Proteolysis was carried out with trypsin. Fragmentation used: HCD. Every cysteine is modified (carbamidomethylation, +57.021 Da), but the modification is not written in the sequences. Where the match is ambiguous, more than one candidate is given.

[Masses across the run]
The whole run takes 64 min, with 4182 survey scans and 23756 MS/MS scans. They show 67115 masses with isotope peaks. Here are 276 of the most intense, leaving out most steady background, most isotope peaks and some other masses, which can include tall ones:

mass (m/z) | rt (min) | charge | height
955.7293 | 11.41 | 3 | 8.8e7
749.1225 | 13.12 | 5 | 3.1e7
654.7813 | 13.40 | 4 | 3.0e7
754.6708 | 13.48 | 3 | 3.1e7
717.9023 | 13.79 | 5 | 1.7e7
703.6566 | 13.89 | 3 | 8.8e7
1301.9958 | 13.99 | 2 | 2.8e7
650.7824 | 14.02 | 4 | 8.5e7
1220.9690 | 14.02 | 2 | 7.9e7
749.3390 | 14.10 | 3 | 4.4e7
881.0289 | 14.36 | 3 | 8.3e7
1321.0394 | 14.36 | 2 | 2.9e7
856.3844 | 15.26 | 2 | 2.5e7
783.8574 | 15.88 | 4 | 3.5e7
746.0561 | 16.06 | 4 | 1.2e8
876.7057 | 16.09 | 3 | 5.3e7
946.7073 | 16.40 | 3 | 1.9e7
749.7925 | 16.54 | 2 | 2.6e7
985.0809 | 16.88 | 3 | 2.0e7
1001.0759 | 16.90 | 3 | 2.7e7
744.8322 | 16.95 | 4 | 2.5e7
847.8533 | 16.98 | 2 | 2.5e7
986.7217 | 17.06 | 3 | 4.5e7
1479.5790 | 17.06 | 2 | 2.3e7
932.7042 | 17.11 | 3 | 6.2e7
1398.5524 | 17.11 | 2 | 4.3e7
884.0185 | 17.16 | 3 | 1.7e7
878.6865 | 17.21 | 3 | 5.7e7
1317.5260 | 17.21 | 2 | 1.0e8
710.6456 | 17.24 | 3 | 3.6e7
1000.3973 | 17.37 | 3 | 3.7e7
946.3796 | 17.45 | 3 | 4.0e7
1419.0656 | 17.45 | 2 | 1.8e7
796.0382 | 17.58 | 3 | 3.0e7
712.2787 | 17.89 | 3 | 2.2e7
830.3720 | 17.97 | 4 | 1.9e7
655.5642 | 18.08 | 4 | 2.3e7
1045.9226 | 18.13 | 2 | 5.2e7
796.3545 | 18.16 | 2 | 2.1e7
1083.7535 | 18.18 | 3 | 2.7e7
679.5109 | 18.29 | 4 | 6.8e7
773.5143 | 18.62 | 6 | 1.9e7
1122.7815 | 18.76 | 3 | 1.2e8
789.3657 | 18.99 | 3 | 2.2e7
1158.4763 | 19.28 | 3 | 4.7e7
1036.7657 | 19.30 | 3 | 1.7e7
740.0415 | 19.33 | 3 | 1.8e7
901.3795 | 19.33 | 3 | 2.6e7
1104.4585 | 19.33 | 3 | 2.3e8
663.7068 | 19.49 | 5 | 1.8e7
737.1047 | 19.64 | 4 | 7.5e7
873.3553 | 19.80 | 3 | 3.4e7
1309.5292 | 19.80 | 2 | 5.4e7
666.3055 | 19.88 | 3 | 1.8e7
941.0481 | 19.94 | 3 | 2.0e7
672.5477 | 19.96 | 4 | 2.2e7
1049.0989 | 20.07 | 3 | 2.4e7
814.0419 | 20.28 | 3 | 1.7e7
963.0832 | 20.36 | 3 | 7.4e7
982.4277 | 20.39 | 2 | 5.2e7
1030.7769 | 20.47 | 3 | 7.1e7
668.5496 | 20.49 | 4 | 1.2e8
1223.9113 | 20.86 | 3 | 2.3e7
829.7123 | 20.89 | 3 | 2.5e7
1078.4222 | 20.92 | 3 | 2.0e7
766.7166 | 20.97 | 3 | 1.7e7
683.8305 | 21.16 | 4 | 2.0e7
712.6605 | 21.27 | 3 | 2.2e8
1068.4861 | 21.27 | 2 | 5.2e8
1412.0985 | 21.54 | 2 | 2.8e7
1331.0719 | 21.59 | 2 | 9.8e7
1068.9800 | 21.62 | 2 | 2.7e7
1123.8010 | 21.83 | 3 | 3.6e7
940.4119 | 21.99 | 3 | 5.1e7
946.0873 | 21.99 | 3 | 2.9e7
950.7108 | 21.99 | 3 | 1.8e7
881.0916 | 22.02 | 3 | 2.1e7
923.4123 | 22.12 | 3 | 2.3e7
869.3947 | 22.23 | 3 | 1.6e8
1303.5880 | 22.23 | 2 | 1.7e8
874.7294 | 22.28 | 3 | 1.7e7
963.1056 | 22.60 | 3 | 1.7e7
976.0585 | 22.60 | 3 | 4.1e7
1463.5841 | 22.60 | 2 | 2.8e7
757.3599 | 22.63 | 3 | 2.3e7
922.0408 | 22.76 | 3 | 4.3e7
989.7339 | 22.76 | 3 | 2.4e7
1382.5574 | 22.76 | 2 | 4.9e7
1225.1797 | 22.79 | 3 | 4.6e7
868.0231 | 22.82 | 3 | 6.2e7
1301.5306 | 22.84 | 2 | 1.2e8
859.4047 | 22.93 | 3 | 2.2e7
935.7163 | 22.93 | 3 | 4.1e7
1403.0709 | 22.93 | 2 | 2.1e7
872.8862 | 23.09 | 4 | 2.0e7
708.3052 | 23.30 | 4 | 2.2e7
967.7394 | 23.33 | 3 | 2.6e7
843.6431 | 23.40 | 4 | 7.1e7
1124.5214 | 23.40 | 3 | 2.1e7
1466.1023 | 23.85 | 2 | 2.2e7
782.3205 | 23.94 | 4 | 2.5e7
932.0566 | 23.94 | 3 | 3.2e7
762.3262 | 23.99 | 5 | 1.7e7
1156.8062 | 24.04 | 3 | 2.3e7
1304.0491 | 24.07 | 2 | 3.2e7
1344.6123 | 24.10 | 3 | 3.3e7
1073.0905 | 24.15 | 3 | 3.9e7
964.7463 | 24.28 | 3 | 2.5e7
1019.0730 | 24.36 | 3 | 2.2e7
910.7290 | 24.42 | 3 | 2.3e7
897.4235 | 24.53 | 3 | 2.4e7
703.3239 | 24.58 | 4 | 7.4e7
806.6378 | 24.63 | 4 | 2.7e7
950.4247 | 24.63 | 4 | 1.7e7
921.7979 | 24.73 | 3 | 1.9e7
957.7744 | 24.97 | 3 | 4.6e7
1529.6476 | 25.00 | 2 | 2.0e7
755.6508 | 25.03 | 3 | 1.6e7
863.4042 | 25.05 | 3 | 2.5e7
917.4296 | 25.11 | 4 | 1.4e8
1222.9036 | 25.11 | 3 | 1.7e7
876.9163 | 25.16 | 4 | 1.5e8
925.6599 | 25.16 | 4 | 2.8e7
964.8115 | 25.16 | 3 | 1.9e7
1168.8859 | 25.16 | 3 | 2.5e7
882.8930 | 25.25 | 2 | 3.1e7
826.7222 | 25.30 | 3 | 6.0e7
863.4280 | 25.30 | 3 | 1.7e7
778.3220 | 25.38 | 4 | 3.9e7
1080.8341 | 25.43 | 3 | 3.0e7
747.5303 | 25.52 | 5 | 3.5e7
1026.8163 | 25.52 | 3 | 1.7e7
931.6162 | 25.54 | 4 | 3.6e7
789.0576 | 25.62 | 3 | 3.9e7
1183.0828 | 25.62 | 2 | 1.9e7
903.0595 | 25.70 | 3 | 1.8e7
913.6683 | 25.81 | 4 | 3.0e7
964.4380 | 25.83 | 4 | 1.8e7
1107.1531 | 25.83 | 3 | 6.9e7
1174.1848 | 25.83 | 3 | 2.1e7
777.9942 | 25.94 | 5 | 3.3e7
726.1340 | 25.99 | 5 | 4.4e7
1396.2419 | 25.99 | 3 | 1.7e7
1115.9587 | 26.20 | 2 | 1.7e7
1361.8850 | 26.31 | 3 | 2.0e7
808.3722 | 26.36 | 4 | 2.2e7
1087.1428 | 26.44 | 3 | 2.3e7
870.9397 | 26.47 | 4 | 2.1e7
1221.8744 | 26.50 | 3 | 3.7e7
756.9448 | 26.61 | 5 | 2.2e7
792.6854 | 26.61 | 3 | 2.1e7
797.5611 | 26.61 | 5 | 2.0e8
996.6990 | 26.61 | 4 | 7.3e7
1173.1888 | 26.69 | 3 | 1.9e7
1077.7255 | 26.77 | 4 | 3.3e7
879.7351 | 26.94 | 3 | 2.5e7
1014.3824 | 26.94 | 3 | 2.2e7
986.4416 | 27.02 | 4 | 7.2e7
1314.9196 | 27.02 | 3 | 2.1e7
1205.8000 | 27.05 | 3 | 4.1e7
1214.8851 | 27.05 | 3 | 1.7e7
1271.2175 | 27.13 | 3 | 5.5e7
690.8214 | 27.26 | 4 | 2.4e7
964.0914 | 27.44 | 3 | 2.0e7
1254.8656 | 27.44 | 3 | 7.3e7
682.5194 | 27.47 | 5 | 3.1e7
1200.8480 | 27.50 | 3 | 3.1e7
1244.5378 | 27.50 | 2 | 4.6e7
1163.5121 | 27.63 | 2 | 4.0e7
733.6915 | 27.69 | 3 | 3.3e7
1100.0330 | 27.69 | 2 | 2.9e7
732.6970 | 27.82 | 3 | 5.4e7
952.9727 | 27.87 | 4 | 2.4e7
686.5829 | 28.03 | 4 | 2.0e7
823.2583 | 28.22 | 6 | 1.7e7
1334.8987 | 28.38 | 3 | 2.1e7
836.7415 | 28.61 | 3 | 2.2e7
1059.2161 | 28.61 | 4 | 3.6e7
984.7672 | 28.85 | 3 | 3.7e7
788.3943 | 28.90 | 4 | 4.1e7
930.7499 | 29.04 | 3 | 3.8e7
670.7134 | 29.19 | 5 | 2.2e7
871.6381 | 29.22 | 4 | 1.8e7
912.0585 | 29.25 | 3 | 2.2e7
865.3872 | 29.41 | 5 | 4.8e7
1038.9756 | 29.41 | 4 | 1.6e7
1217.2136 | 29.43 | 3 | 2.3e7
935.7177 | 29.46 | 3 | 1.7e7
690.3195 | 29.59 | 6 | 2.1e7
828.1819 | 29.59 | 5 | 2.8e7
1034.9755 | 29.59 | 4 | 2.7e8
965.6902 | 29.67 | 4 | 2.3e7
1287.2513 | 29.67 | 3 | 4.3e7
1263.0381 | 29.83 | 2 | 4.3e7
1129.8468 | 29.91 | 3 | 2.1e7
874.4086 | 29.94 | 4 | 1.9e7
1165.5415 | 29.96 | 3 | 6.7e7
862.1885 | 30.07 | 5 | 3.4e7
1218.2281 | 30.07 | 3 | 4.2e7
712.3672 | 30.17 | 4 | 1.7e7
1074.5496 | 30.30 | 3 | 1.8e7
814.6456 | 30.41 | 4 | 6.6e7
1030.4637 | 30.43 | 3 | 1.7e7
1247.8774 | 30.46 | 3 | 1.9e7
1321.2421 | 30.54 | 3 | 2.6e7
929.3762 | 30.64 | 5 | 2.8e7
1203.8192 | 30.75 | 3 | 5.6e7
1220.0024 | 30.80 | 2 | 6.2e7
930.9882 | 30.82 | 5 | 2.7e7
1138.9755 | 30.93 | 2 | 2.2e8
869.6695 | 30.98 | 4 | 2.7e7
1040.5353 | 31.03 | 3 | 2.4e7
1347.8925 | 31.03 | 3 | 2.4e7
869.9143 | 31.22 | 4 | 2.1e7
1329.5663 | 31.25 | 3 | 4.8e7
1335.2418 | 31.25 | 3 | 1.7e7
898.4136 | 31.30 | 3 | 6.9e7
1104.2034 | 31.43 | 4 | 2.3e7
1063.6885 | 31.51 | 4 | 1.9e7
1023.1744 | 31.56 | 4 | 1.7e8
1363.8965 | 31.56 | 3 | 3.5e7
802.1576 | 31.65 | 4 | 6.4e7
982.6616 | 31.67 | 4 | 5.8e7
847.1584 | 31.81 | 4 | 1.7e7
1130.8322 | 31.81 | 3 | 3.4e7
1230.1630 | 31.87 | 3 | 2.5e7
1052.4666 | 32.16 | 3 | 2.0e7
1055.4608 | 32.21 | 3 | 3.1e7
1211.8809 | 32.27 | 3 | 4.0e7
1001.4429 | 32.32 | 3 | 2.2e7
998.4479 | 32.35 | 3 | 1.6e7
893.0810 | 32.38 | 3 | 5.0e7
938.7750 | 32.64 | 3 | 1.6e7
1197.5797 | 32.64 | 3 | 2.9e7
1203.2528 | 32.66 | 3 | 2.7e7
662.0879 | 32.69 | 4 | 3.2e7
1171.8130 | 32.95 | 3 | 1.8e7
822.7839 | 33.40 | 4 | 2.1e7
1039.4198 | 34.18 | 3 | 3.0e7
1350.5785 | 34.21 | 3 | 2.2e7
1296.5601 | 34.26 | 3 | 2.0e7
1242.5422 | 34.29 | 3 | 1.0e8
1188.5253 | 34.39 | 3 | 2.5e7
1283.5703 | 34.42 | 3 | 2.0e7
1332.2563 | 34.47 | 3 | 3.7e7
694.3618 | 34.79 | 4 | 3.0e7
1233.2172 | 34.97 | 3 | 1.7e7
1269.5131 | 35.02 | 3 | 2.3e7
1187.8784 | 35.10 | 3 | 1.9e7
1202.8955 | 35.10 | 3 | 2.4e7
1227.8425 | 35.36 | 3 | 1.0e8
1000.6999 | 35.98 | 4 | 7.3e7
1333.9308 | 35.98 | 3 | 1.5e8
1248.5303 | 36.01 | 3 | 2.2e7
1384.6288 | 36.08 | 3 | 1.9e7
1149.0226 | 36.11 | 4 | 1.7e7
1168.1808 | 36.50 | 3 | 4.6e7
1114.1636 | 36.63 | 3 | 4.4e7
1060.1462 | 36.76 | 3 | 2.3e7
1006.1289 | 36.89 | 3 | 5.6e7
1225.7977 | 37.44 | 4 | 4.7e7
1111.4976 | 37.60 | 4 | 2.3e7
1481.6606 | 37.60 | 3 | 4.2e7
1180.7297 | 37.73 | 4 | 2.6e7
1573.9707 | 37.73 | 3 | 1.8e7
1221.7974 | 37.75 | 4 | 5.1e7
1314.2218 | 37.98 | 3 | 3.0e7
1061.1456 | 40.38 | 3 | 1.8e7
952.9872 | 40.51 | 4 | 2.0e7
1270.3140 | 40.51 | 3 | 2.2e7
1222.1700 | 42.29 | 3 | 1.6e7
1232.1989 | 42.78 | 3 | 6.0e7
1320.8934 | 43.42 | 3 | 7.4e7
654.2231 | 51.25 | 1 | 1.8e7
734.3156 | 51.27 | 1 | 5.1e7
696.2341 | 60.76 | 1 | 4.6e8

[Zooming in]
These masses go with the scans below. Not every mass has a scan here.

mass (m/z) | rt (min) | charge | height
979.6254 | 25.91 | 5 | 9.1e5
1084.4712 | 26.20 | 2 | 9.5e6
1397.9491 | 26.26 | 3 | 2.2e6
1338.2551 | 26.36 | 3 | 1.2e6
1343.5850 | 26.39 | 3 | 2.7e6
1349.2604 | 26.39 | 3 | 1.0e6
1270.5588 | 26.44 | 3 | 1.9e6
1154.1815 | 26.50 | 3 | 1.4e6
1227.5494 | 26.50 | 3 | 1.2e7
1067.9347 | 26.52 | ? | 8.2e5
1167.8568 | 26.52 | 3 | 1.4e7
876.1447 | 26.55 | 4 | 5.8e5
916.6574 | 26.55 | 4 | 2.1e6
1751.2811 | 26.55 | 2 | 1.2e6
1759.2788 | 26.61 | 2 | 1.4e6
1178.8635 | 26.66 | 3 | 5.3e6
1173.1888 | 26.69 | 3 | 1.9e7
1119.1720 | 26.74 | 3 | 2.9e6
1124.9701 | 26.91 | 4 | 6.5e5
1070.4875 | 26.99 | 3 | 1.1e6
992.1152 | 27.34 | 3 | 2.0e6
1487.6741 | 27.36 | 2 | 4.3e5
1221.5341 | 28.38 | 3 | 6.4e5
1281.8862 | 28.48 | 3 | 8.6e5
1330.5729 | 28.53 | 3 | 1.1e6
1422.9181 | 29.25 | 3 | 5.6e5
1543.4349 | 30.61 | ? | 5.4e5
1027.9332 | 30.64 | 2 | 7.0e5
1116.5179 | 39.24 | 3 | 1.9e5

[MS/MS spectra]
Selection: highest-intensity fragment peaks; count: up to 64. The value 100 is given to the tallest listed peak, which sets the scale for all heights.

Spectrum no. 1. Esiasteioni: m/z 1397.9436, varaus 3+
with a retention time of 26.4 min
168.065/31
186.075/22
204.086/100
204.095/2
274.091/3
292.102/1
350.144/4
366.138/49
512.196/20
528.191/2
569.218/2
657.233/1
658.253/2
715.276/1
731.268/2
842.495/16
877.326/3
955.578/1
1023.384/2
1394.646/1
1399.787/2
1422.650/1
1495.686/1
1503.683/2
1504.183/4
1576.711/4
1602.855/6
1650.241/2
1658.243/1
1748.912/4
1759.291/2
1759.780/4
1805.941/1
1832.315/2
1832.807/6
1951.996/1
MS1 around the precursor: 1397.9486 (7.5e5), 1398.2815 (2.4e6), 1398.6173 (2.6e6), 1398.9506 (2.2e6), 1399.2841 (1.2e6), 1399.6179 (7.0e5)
Fragment annotation: none
Sequence: no reliable match

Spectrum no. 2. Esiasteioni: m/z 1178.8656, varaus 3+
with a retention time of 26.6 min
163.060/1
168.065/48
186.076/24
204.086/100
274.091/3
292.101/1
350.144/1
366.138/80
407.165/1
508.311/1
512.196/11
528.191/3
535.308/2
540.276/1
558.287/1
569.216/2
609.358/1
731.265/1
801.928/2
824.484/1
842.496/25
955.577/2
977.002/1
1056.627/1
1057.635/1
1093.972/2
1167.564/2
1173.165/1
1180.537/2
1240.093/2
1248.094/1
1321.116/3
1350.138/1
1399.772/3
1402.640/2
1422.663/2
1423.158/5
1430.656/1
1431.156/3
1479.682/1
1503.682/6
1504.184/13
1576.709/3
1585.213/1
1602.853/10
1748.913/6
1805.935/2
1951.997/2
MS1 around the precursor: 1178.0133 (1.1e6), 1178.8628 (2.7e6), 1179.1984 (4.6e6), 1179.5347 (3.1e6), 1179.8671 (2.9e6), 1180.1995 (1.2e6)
Fragment annotation: 535.308: y5 | 842.496: y8 | 955.577: y9 | 1056.627: y10 | 558.287: b6 | 824.484: y8-H2O | 540.276: b6-H2O | 168.065: HexNAc-2H2O oxonium | 186.076: HexNAc-H2O oxonium | 204.086: HexNAc oxonium | 366.138: HexHexNAc oxonium | 512.196: HexHexNAcFuc oxonium | 528.191: Hex2HexNAc oxonium | 801.928: Y1++ | 1399.772: Y0 | 1602.853: Y1 | 1748.913: Y1+Fuc | 1805.935: Y2 | 1951.997: Y2+Fuc | 508.311: int(PPITV) | 609.358: int(PPITVT) | 1057.635: y10 isotope
Sequence: ASNATLPPITVTSK carrying about 2134 Da of N-glycan of unsettled composition, taking the precursor as the M+1 isotope peak
Certainty: 90%

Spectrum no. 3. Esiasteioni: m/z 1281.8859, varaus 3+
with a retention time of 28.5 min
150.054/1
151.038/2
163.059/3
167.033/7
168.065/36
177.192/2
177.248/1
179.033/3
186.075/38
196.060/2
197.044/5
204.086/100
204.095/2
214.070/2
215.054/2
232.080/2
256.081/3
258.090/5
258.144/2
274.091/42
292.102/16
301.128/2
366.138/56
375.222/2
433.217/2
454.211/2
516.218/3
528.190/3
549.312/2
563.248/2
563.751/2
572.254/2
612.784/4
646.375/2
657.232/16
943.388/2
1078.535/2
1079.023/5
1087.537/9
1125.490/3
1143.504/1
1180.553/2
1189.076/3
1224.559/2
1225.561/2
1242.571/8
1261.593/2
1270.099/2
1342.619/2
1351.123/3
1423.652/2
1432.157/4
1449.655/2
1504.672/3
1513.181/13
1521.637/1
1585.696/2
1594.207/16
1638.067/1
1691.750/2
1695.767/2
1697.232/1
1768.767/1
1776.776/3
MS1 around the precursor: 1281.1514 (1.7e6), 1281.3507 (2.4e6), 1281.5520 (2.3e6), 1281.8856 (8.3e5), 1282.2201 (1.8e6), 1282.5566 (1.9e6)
Fragment annotation: none
Sequence: unidentified

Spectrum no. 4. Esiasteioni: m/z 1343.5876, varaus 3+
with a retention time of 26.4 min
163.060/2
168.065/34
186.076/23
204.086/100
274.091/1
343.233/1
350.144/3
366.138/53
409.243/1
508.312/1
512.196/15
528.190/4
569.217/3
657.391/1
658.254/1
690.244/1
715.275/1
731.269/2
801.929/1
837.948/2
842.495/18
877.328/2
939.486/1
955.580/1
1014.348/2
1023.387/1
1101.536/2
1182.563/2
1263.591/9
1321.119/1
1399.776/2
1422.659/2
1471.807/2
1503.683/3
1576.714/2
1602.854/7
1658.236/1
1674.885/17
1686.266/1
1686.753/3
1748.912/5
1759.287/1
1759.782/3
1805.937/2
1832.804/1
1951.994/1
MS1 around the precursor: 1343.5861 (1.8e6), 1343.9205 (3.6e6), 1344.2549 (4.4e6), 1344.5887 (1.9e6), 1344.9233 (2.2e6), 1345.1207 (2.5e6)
Fragment annotation: none
Sequence: unknown

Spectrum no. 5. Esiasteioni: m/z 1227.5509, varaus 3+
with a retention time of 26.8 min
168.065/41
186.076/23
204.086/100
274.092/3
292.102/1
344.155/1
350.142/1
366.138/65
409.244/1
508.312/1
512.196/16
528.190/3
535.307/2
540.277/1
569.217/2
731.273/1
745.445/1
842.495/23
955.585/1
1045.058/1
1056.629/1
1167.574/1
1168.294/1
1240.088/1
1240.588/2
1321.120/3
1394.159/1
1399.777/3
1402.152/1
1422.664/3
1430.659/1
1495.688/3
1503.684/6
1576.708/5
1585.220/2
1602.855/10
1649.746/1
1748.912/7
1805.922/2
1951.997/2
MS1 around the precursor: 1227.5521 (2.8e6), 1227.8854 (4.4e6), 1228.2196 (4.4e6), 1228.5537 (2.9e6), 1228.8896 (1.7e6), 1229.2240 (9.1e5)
Fragment annotation: 535.307: y5 | 745.445: y7 | 842.495: y8 | 955.585: y9 | 1056.629: y10 | 344.155: b4 | 540.277: b6-H2O | 168.065: HexNAc-2H2O oxonium | 186.076: HexNAc-H2O oxonium | 204.086: HexNAc oxonium | 366.138: HexHexNAc oxonium | 512.196: HexHexNAcFuc oxonium | 528.190: Hex2HexNAc oxonium | 1399.777: Y0 | 1602.855: Y1 | 1748.912: Y1+Fuc | 1805.922: Y2 | 1951.997: Y2+Fuc | 409.244: int(TLPP) | 508.312: int(PPITV)
Sequence: ASNATLPPITVTSK carrying about 2280 Da of N-glycan of unsettled composition, taking the precursor as the M+1 isotope peak
Certainty: 90%

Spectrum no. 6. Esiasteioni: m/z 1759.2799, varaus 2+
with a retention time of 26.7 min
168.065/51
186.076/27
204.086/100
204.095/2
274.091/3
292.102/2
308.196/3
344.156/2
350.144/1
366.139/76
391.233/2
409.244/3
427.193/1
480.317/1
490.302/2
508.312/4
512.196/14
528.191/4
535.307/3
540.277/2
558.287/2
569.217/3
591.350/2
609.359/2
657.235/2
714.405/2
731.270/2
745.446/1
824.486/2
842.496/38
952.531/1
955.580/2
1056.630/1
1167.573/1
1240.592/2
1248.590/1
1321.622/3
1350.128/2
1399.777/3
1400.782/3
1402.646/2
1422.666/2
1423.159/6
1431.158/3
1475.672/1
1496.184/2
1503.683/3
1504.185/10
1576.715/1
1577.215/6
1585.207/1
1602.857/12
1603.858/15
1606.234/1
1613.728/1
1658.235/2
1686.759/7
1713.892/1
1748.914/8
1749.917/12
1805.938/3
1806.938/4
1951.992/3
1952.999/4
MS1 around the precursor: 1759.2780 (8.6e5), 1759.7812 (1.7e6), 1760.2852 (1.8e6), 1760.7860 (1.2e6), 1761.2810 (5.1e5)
Fragment annotation: 535.307: y5 | 745.446: y7 | 842.496: y8 | 955.580: y9 | 1056.630: y10 | 344.156: b4 | 558.287: b6 | 824.486: y8-H2O | 427.193: b5-H2O | 540.277: b6-H2O | 168.065: HexNAc-2H2O oxonium | 186.076: HexNAc-H2O oxonium | 204.086: HexNAc oxonium | 366.139: HexHexNAc oxonium | 512.196: HexHexNAcFuc oxonium | 528.191: Hex2HexNAc oxonium | 1399.777: Y0 | 1602.857: Y1 | 1748.914: Y1+Fuc | 1805.938: Y2 | 1951.992: Y2+Fuc | 308.196: int(LPP) | 409.244: int(TLPP) | 508.312: int(PPITV) | 609.359: int(PPITVT) | 1400.782: Y0 isotope | 1603.858: Y1 isotope | 1749.917: Y1+Fuc isotope | 1806.938: Y2 isotope | 1952.999: Y2+Fuc isotope
Sequence: ASNATLPPITVTSK plus an N-glycan near 2118 Da; its composition is open
Certainty: 90%

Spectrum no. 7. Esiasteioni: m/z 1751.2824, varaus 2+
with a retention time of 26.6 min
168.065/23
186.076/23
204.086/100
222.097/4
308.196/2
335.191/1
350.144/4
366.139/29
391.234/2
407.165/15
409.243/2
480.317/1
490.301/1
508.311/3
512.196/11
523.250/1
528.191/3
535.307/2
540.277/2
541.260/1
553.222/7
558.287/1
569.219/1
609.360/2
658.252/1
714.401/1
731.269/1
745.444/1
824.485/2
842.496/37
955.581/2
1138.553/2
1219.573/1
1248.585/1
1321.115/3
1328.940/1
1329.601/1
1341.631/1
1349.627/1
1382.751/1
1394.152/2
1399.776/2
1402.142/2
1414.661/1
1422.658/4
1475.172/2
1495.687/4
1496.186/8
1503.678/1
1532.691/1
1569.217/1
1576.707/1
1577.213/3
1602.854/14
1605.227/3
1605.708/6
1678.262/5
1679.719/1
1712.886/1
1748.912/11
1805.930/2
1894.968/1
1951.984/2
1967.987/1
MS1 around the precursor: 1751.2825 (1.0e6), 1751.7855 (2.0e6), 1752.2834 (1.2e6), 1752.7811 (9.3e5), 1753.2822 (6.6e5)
Fragment annotation: 335.191: y3 | 535.307: y5 | 745.444: y7 | 842.496: y8 | 955.581: y9 | 558.287: b6 | 824.485: y8-H2O | 540.277: b6-H2O | 541.260: b6-NH3 | 168.065: HexNAc-2H2O oxonium | 186.076: HexNAc-H2O oxonium | 204.086: HexNAc oxonium | 366.139: HexHexNAc oxonium | 512.196: HexHexNAcFuc oxonium | 528.191: Hex2HexNAc oxonium | 1399.776: Y0 | 1602.854: Y1 | 1748.912: Y1+Fuc | 1805.930: Y2 | 1951.984: Y2+Fuc | 1967.987: Y3 | 308.196: int(LPP) | 409.243: int(TLPP) | 508.311: int(PPITV) | 609.360: int(PPITVT)
Sequence: ASNATLPPITVTSK, glycosylated (about 2102 Da of glycan, composition uncertain)
Certainty: 90%

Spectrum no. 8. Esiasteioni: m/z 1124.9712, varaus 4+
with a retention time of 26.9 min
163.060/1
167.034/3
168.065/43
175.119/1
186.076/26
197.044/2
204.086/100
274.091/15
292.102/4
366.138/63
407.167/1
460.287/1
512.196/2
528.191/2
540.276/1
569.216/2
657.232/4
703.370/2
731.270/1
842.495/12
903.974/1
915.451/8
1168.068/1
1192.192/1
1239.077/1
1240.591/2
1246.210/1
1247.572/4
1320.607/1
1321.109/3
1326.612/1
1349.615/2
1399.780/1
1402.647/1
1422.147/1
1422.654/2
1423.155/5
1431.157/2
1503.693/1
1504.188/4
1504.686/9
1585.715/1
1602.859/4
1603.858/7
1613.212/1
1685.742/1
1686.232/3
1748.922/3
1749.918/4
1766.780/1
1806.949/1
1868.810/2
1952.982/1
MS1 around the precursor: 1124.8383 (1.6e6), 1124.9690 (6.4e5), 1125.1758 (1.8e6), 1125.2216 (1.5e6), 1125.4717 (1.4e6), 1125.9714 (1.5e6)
Fragment annotation: none
Sequence: no peptide assigned

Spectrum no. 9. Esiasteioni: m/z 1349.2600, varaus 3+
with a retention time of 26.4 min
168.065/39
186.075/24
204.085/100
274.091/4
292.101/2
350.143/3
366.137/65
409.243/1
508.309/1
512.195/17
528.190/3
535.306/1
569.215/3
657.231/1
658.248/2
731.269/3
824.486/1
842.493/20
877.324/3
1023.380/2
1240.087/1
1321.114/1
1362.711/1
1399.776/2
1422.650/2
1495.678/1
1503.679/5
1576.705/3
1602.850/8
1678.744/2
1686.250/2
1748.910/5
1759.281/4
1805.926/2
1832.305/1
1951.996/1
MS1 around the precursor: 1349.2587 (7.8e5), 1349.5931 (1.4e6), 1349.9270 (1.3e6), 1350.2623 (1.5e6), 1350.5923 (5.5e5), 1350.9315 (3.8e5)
Fragment annotation: none
Sequence: none found

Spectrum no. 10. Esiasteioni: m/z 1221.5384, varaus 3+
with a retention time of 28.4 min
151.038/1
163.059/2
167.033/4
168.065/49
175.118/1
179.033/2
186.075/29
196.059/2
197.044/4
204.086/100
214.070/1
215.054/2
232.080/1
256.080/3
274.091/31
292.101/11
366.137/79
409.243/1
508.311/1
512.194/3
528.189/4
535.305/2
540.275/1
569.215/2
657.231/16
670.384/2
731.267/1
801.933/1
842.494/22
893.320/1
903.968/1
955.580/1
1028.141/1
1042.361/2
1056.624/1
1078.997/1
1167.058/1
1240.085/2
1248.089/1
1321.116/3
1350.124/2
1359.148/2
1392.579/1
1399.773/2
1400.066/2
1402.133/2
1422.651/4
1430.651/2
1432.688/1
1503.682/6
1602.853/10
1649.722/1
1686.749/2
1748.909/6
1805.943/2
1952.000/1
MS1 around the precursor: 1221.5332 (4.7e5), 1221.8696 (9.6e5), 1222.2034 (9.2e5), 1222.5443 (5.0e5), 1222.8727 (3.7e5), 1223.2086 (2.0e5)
Fragment annotation: 535.305: y5 | 842.494: y8 | 955.580: y9 | 1056.624: y10 | 540.275: b6-H2O | 168.065: HexNAc-2H2O oxonium | 186.075: HexNAc-H2O oxonium | 204.086: HexNAc oxonium | 274.091: NeuAc-H2O oxonium | 292.101: NeuAc oxonium | 366.137: HexHexNAc oxonium | 512.194: HexHexNAcFuc oxonium | 528.189: Hex2HexNAc oxonium | 657.231: HexHexNAcNeuAc oxonium | 801.933: Y1++ | 1399.773: Y0 | 1602.853: Y1 | 1748.909: Y1+Fuc | 1805.943: Y2 | 1952.000: Y2+Fuc | 409.243: int(TLPP) | 508.311: int(PPITV)
Sequence: ASN[Glycan:HexNAc5Hex5Fuc1NeuAc1]ATLPPITVTSK
Certainty: 90%

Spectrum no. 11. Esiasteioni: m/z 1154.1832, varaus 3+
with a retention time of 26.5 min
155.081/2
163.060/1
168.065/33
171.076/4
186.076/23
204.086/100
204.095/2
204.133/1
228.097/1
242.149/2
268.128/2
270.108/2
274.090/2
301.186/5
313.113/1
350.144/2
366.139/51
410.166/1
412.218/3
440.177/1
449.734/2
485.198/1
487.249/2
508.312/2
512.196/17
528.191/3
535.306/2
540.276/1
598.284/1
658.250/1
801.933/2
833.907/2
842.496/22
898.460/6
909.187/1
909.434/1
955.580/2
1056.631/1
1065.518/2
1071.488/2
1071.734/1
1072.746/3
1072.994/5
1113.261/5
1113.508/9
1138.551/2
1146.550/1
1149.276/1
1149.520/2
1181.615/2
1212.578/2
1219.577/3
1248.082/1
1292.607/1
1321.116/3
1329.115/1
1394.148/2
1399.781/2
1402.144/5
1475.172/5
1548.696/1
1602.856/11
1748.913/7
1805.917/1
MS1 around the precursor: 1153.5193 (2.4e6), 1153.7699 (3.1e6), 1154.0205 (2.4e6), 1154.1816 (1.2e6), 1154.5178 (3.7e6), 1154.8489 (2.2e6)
Fragment annotation: 535.306: y5 | 842.496: y8 | 955.580: y9 | 1056.631: y10 | 540.276: b6-H2O | 168.065: HexNAc-2H2O oxonium | 186.076: HexNAc-H2O oxonium | 204.086: HexNAc oxonium | 366.139: HexHexNAc oxonium | 512.196: HexHexNAcFuc oxonium | 528.191: Hex2HexNAc oxonium | 801.933: Y1++ | 1065.518: Y4++ | 1146.550: Y5++ | 1399.781: Y0 | 1602.856: Y1 | 1748.913: Y1+Fuc | 1805.917: Y2 | 508.312: int(PPITV)
Sequence: ASNATLPPITVTSK plus an N-glycan near 2061 Da; its composition is open
Certainty: 90%

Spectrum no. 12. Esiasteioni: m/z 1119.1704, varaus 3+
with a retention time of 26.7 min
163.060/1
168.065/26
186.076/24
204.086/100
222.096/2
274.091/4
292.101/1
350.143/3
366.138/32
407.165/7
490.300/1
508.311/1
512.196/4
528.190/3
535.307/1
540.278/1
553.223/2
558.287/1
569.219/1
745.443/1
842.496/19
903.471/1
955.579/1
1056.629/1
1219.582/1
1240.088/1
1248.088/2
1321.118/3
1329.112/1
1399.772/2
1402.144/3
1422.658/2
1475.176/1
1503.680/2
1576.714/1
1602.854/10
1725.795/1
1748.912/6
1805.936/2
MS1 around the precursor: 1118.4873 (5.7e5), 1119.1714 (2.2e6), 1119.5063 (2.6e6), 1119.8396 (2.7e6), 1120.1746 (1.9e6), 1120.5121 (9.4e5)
Fragment annotation: 535.307: y5 | 745.443: y7 | 842.496: y8 | 955.579: y9 | 1056.629: y10 | 558.287: b6 | 540.278: b6-H2O | 168.065: HexNAc-2H2O oxonium | 186.076: HexNAc-H2O oxonium | 204.086: HexNAc oxonium | 366.138: HexHexNAc oxonium | 512.196: HexHexNAcFuc oxonium | 528.190: Hex2HexNAc oxonium | 903.471: Y2++ | 1399.772: Y0 | 1602.854: Y1 | 1748.912: Y1+Fuc | 1805.936: Y2 | 508.311: int(PPITV)
Sequence: ASNATLPPITVTSK, glycosylated (about 1956 Da of glycan, composition uncertain)
Certainty: 90%

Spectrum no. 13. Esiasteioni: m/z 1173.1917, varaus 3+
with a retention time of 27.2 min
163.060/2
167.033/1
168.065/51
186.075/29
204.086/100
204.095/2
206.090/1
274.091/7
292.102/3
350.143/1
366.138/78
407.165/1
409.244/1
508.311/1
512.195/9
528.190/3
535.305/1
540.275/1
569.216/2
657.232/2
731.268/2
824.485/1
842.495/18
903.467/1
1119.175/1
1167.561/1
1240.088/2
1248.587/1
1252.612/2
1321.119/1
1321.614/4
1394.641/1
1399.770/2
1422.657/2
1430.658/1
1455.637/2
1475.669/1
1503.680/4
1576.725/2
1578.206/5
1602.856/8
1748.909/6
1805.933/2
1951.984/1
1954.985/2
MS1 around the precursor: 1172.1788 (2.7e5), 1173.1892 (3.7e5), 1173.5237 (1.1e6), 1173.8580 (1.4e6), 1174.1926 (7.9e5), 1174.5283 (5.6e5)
Fragment annotation: none
Sequence: unidentified

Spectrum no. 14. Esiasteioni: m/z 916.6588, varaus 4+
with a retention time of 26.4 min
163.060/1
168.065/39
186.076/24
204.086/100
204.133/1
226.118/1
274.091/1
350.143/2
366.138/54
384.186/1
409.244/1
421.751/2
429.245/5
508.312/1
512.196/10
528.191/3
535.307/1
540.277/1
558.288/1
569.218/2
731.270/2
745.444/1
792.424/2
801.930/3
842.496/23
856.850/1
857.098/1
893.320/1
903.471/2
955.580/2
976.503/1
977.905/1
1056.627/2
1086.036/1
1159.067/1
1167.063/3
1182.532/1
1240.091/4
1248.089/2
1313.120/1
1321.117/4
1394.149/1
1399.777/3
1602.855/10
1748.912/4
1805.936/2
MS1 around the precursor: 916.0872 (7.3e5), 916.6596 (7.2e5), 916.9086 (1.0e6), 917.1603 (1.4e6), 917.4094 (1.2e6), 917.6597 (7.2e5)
Fragment annotation: 535.307: y5 | 745.444: y7 | 842.496: y8 | 421.751: y8++ | 955.580: y9 | 1056.627: y10 | 558.288: b6 | 540.277: b6-H2O | 168.065: HexNAc-2H2O oxonium | 186.076: HexNAc-H2O oxonium | 204.086: HexNAc oxonium | 366.138: HexHexNAc oxonium | 512.196: HexHexNAcFuc oxonium | 528.191: Hex2HexNAc oxonium | 801.930: Y1++ | 903.471: Y2++ | 976.503: Y2+Fuc++ | 1399.777: Y0 | 1602.855: Y1 | 1748.912: Y1+Fuc | 1805.936: Y2 | 409.244: int(TLPP) | 508.312: int(PPITV)
Sequence: ASNATLPPITVTSK with an N-glycan of about 2264 Da, composition not settled
Certainty: 90%

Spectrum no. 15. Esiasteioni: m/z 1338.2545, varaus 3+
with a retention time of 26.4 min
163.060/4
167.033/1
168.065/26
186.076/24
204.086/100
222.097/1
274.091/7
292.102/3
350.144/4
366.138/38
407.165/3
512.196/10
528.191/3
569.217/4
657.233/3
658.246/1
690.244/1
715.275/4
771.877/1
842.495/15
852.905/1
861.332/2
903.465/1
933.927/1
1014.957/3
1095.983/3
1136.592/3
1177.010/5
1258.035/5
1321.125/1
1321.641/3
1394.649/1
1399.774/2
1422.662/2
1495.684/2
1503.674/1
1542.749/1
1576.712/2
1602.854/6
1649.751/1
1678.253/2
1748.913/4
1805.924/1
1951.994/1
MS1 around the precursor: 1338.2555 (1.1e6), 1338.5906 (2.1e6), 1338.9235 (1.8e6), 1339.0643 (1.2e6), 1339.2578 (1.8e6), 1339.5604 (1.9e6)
Fragment annotation: none
Sequence: unassigned

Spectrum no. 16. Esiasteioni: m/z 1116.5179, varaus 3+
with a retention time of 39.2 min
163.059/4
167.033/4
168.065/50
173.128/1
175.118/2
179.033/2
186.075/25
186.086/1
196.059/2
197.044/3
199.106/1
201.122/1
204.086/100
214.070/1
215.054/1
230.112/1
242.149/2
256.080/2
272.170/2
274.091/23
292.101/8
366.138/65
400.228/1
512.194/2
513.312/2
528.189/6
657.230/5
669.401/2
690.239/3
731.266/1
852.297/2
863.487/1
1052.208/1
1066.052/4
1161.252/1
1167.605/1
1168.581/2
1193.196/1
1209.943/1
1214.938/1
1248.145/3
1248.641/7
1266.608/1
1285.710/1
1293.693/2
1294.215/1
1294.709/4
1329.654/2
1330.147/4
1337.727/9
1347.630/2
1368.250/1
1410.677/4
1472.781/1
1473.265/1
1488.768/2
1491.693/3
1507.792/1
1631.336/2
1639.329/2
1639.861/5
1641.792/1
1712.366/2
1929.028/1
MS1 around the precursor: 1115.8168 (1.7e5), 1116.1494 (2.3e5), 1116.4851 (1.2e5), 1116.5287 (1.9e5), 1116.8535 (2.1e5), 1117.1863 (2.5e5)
Fragment annotation: 175.118: y1 | 272.170: y2 | 513.312: y4 | 669.401: y6 | 1337.727: y12 | 168.065: HexNAc-2H2O oxonium | 186.075: HexNAc-H2O oxonium | 204.086: HexNAc oxonium | 366.138: HexHexNAc oxonium | 528.189: Hex2HexNAc oxonium | 1066.052: Y1++ | 1167.605: Y2++ | 1329.654: Y4++ | 1410.677: Y5++ | 173.128: int(SL-CO) | 186.086: int(GQ) | 199.106: int(PT) | 201.122: int(SL) | 242.149: int(QL) | 1330.147: Y4++ isotope
Sequence: LNYSLPTGQWVGVQLPR carrying about 1420 Da of N-glycan of unsettled composition
Certainty: 90%

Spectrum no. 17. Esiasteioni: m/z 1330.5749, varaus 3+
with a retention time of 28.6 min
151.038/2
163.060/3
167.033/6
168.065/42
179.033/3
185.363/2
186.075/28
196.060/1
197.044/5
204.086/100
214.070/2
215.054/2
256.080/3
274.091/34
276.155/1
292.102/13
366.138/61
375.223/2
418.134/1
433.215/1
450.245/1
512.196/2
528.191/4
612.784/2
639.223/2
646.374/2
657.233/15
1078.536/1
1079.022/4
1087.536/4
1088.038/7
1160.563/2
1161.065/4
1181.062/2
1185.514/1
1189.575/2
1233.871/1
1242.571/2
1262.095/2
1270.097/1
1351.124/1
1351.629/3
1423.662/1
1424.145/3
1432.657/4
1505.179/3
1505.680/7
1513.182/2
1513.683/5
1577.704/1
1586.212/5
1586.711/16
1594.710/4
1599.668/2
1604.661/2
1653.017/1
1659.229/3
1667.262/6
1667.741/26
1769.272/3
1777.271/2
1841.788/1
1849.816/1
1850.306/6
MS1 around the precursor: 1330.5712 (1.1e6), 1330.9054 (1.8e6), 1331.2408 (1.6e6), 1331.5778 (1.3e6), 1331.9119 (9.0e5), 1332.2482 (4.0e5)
Fragment annotation: 276.155: y2 | 375.223: y3 | 646.374: y6 | 450.245: b4 | 433.215: b4-NH3 | 1078.536: b10-H2O | 168.065: HexNAc-2H2O oxonium | 186.075: HexNAc-H2O oxonium | 204.086: HexNAc oxonium | 274.091: NeuAc-H2O oxonium | 292.102: NeuAc oxonium | 366.138: HexHexNAc oxonium | 512.196: HexHexNAcFuc oxonium | 528.191: Hex2HexNAc oxonium | 657.233: HexHexNAcNeuAc oxonium | 1087.536: Y1++ | 1160.563: Y1+Fuc++ | 1262.095: Y2+Fuc++ | 1270.097: Y3++ | 1351.124: Y4++ | 1088.038: Y1++ isotope | 1161.065: Y1+Fuc++ isotope | 1351.629: Y4++ isotope
Sequence: QAIHVGN[Glycan:HexNAc3Hex6Fuc1NeuAc1]QTFNDGTIVEK
Certainty: 90%

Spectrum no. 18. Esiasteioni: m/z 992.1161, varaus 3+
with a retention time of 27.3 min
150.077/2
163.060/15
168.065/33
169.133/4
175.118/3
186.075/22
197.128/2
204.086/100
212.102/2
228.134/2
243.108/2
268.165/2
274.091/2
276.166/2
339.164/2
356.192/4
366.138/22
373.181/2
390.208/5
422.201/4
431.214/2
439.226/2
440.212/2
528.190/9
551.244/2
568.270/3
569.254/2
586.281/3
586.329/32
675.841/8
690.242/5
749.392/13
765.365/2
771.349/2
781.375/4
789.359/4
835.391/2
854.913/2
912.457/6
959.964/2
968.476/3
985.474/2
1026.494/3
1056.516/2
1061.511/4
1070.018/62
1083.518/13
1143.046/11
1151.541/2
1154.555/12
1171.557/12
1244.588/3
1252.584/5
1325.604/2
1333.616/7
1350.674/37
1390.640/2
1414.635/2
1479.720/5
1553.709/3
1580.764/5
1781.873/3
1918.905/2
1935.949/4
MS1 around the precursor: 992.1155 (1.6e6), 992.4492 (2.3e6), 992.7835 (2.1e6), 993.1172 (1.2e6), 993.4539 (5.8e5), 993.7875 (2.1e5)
Fragment annotation: 175.118: y1 | 276.166: y2 | 390.208: y3 | 586.329: y5 | 749.392: y6 | 912.457: y7 | 1026.494: y8 | 1083.518: y9 | 1154.555: y10 | 1350.674: y12 | 675.841: y12++ | 1479.720: y13 | 1580.764: y14 | 854.913: y15++ | 228.134: b2 | 356.192: b3 | 586.281: b5 | 373.181: y3-NH3 | 339.164: b3-NH3 | 439.226: b4-H2O | 440.212: b4-NH3 | 568.270: b5-H2O | 569.254: b5-NH3 | 168.065: HexNAc-2H2O oxonium | 186.075: HexNAc-H2O oxonium | 204.086: HexNAc oxonium | 366.138: HexHexNAc oxonium | 528.190: Hex2HexNAc oxonium | 781.375: Y2+++ | 835.391: Y3+++ | 968.476: Y0++ | 1070.018: Y1++ | 1143.046: Y1+Fuc++ | 1171.557: Y2++ | 1244.588: Y2+Fuc++ | 1252.584: Y3++ | 1414.635: Y5++ | 1935.949: Y0 | 169.133: int(PV-CO) | 197.128: int(PV) | 243.108: int(NQ) | 268.165: int(PVA)
Sequence: LN[Glycan:HexNAc2Hex3Fuc1]QTEPVAGNYYPVNTR
Certainty: 90%

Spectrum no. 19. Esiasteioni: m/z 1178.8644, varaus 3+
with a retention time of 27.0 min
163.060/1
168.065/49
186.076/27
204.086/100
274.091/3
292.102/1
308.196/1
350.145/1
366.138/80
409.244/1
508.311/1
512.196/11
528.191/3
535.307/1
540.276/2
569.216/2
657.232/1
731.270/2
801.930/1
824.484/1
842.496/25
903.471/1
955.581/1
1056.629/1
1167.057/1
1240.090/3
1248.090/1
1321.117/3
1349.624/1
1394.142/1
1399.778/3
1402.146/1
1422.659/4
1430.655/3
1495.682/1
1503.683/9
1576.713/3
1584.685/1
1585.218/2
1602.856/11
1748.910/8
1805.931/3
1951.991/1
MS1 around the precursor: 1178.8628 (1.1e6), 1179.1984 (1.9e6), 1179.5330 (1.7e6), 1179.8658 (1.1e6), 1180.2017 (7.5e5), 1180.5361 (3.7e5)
Fragment annotation: 535.307: y5 | 842.496: y8 | 955.581: y9 | 1056.629: y10 | 824.484: y8-H2O | 540.276: b6-H2O | 168.065: HexNAc-2H2O oxonium | 186.076: HexNAc-H2O oxonium | 204.086: HexNAc oxonium | 366.138: HexHexNAc oxonium | 512.196: HexHexNAcFuc oxonium | 528.191: Hex2HexNAc oxonium | 801.930: Y1++ | 903.471: Y2++ | 1399.778: Y0 | 1602.856: Y1 | 1748.910: Y1+Fuc | 1805.931: Y2 | 1951.991: Y2+Fuc | 308.196: int(LPP) | 409.244: int(TLPP) | 508.311: int(PPITV)
Sequence: ASNATLPPITVTSK with an N-glycan of about 2134 Da, composition not settled, taking the precursor as the M+1 isotope peak
Certainty: 90%

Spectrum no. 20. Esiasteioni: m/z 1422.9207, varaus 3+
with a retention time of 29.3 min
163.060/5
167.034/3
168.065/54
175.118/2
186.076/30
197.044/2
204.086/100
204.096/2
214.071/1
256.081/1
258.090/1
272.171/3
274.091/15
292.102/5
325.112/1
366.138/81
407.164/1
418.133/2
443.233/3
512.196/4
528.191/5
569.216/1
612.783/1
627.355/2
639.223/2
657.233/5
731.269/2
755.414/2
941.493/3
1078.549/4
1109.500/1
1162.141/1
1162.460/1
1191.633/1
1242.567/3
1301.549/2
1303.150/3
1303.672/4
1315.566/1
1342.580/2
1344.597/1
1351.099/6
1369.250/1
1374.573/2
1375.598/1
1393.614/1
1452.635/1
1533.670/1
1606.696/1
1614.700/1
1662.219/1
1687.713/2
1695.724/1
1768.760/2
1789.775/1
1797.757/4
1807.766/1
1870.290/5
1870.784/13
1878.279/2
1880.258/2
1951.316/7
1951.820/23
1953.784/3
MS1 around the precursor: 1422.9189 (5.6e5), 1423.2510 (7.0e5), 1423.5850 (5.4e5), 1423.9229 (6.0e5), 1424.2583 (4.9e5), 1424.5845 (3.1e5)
Fragment annotation: 175.118: y1 | 272.171: y2 | 443.233: y4 | 627.355: y6 | 755.414: y7 | 941.493: y8 | 1078.549: y9 | 1191.633: y10 | 168.065: HexNAc-2H2O oxonium | 186.076: HexNAc-H2O oxonium | 204.086: HexNAc oxonium | 366.138: HexHexNAc oxonium | 512.196: HexHexNAcFuc oxonium | 528.191: Hex2HexNAc oxonium | 1351.099: Y1++ | 1452.635: Y2++ | 1533.670: Y3++ | 1695.724: Y5++
Sequence: CSGDGLDSDGNQTLHWQAIGNPR, glycosylated (about 1769 Da of glycan, composition uncertain)
Certainty: 90%

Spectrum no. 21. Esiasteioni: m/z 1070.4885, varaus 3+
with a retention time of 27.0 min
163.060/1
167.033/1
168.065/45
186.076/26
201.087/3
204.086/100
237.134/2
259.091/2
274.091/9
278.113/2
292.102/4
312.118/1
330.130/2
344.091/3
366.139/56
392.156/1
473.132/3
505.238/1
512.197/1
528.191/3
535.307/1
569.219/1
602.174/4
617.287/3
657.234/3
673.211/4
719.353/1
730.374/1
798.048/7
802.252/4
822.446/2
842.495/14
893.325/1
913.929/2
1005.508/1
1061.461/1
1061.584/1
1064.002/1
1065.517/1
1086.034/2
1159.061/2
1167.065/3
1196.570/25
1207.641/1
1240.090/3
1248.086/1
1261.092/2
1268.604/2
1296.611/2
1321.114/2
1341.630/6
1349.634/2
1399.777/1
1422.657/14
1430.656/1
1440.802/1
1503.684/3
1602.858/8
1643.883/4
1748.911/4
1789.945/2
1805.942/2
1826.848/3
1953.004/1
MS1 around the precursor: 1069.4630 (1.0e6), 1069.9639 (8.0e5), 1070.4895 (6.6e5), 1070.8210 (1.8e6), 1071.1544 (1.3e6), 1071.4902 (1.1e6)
Fragment annotation: none
Sequence: unidentified

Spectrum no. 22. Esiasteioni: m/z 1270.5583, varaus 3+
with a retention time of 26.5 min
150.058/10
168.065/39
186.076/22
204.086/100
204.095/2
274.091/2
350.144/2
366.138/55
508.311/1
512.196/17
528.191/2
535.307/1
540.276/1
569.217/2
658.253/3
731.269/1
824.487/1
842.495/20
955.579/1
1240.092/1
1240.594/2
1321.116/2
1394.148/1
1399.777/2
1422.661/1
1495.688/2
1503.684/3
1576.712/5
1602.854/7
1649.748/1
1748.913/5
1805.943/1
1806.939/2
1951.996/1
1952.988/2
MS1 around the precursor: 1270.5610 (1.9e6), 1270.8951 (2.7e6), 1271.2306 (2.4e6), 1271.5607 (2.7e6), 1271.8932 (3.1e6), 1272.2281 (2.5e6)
Fragment annotation: 535.307: y5 | 842.495: y8 | 955.579: y9 | 824.487: y8-H2O | 540.276: b6-H2O | 168.065: HexNAc-2H2O oxonium | 186.076: HexNAc-H2O oxonium | 204.086: HexNAc oxonium | 274.091: NeuAc-H2O oxonium | 366.138: HexHexNAc oxonium | 512.196: HexHexNAcFuc oxonium | 528.191: Hex2HexNAc oxonium | 1399.777: Y0 | 1602.854: Y1 | 1748.913: Y1+Fuc | 1805.943: Y2 | 1951.996: Y2+Fuc | 508.311: int(PPITV) | 1806.939: Y2 isotope | 1952.988: Y2+Fuc isotope
Sequence: ASNATLPPITVTSK carrying about 2409 Da of N-glycan of unsettled composition, taking the precursor as the M+1 isotope peak
Certainty: 90%

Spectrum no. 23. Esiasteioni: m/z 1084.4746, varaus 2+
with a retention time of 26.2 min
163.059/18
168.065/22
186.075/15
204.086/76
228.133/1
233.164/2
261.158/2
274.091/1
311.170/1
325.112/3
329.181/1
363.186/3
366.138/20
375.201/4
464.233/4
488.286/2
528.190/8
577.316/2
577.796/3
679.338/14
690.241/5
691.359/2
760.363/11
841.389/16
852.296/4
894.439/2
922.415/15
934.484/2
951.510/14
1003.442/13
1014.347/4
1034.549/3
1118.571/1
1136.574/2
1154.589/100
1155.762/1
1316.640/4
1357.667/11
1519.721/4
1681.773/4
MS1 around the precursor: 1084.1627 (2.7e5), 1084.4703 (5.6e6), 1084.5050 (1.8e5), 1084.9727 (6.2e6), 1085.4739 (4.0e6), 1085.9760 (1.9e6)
Fragment annotation: 363.186: y3 | 464.233: y4 | 577.316: y5 | 691.359: y6 | 261.158: b2 | 375.201: b3 | 488.286: b4 | 233.164: a2 | 168.065: HexNAc-2H2O oxonium | 186.075: HexNAc-H2O oxonium | 204.086: HexNAc oxonium | 366.138: HexHexNAc oxonium | 528.190: Hex2HexNAc oxonium | 577.796: Y1++ | 679.338: Y2++ | 760.363: Y3++ | 841.389: Y4++ | 922.415: Y5++ | 951.510: Y0 | 1154.589: Y1 | 1357.667: Y2 | 1519.721: Y3 | 1681.773: Y4 | 228.133: int(LN) | 311.170: int(NLT-H2O) | 329.181: int(NLT)
Sequence: FLN[Glycan:HexNAc2Hex5]LTSEK
Certainty: 90%

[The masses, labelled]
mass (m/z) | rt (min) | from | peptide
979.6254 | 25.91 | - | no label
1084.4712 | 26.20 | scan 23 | FLN[Glycan:HexNAc2Hex5]LTSEK
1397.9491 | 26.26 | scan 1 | no label
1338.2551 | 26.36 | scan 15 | no label
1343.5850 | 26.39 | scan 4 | no label
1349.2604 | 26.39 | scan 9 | no label
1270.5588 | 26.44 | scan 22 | ASNATLPPITVTSK with an N-glycan of about 2409 Da, composition not settled, taking the precursor as the M+1 isotope peak
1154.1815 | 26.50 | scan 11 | ASNATLPPITVTSK, glycosylated (about 2061 Da of glycan, composition uncertain)
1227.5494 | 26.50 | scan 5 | ASNATLPPITVTSK with an N-glycan of about 2280 Da, composition not settled, taking the precursor as the M+1 isotope peak
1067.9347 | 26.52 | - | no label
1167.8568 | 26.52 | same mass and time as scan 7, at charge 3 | ASNATLPPITVTSK carrying about 2102 Da of N-glycan of unsettled composition
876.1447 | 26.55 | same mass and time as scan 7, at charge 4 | ASNATLPPITVTSK, glycosylated (about 2102 Da of glycan, composition uncertain)
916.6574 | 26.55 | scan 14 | ASNATLPPITVTSK carrying about 2264 Da of N-glycan of unsettled composition
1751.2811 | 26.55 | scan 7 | ASNATLPPITVTSK plus an N-glycan near 2102 Da; its composition is open
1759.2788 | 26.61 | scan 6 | ASNATLPPITVTSK, glycosylated (about 2118 Da of glycan, composition uncertain)
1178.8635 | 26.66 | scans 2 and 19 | ASNATLPPITVTSK, glycosylated (about 2134 Da of glycan, composition uncertain), taking the precursor as the M+1 isotope peak
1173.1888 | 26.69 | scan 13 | no label
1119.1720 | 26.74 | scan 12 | ASNATLPPITVTSK plus an N-glycan near 1956 Da; its composition is open
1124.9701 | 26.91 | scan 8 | no label
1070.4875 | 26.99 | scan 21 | no label
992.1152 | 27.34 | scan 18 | LN[Glycan:HexNAc2Hex3Fuc1]QTEPVAGNYYPVNTR
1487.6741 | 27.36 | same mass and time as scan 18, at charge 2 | LN[Glycan:HexNAc2Hex3Fuc1]QTEPVAGNYYPVNTR
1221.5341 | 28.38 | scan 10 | ASN[Glycan:HexNAc5Hex5Fuc1NeuAc1]ATLPPITVTSK
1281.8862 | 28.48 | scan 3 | no label
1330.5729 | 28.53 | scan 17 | QAIHVGN[Glycan:HexNAc3Hex6Fuc1NeuAc1]QTFNDGTIVEK
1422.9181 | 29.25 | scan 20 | CSGDGLDSDGNQTLHWQAIGNPR plus an N-glycan near 1769 Da; its composition is open
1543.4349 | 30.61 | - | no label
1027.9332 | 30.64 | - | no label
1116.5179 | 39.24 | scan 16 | LNYSLPTGQWVGVQLPR, glycosylated (about 1420 Da of glycan, composition uncertain)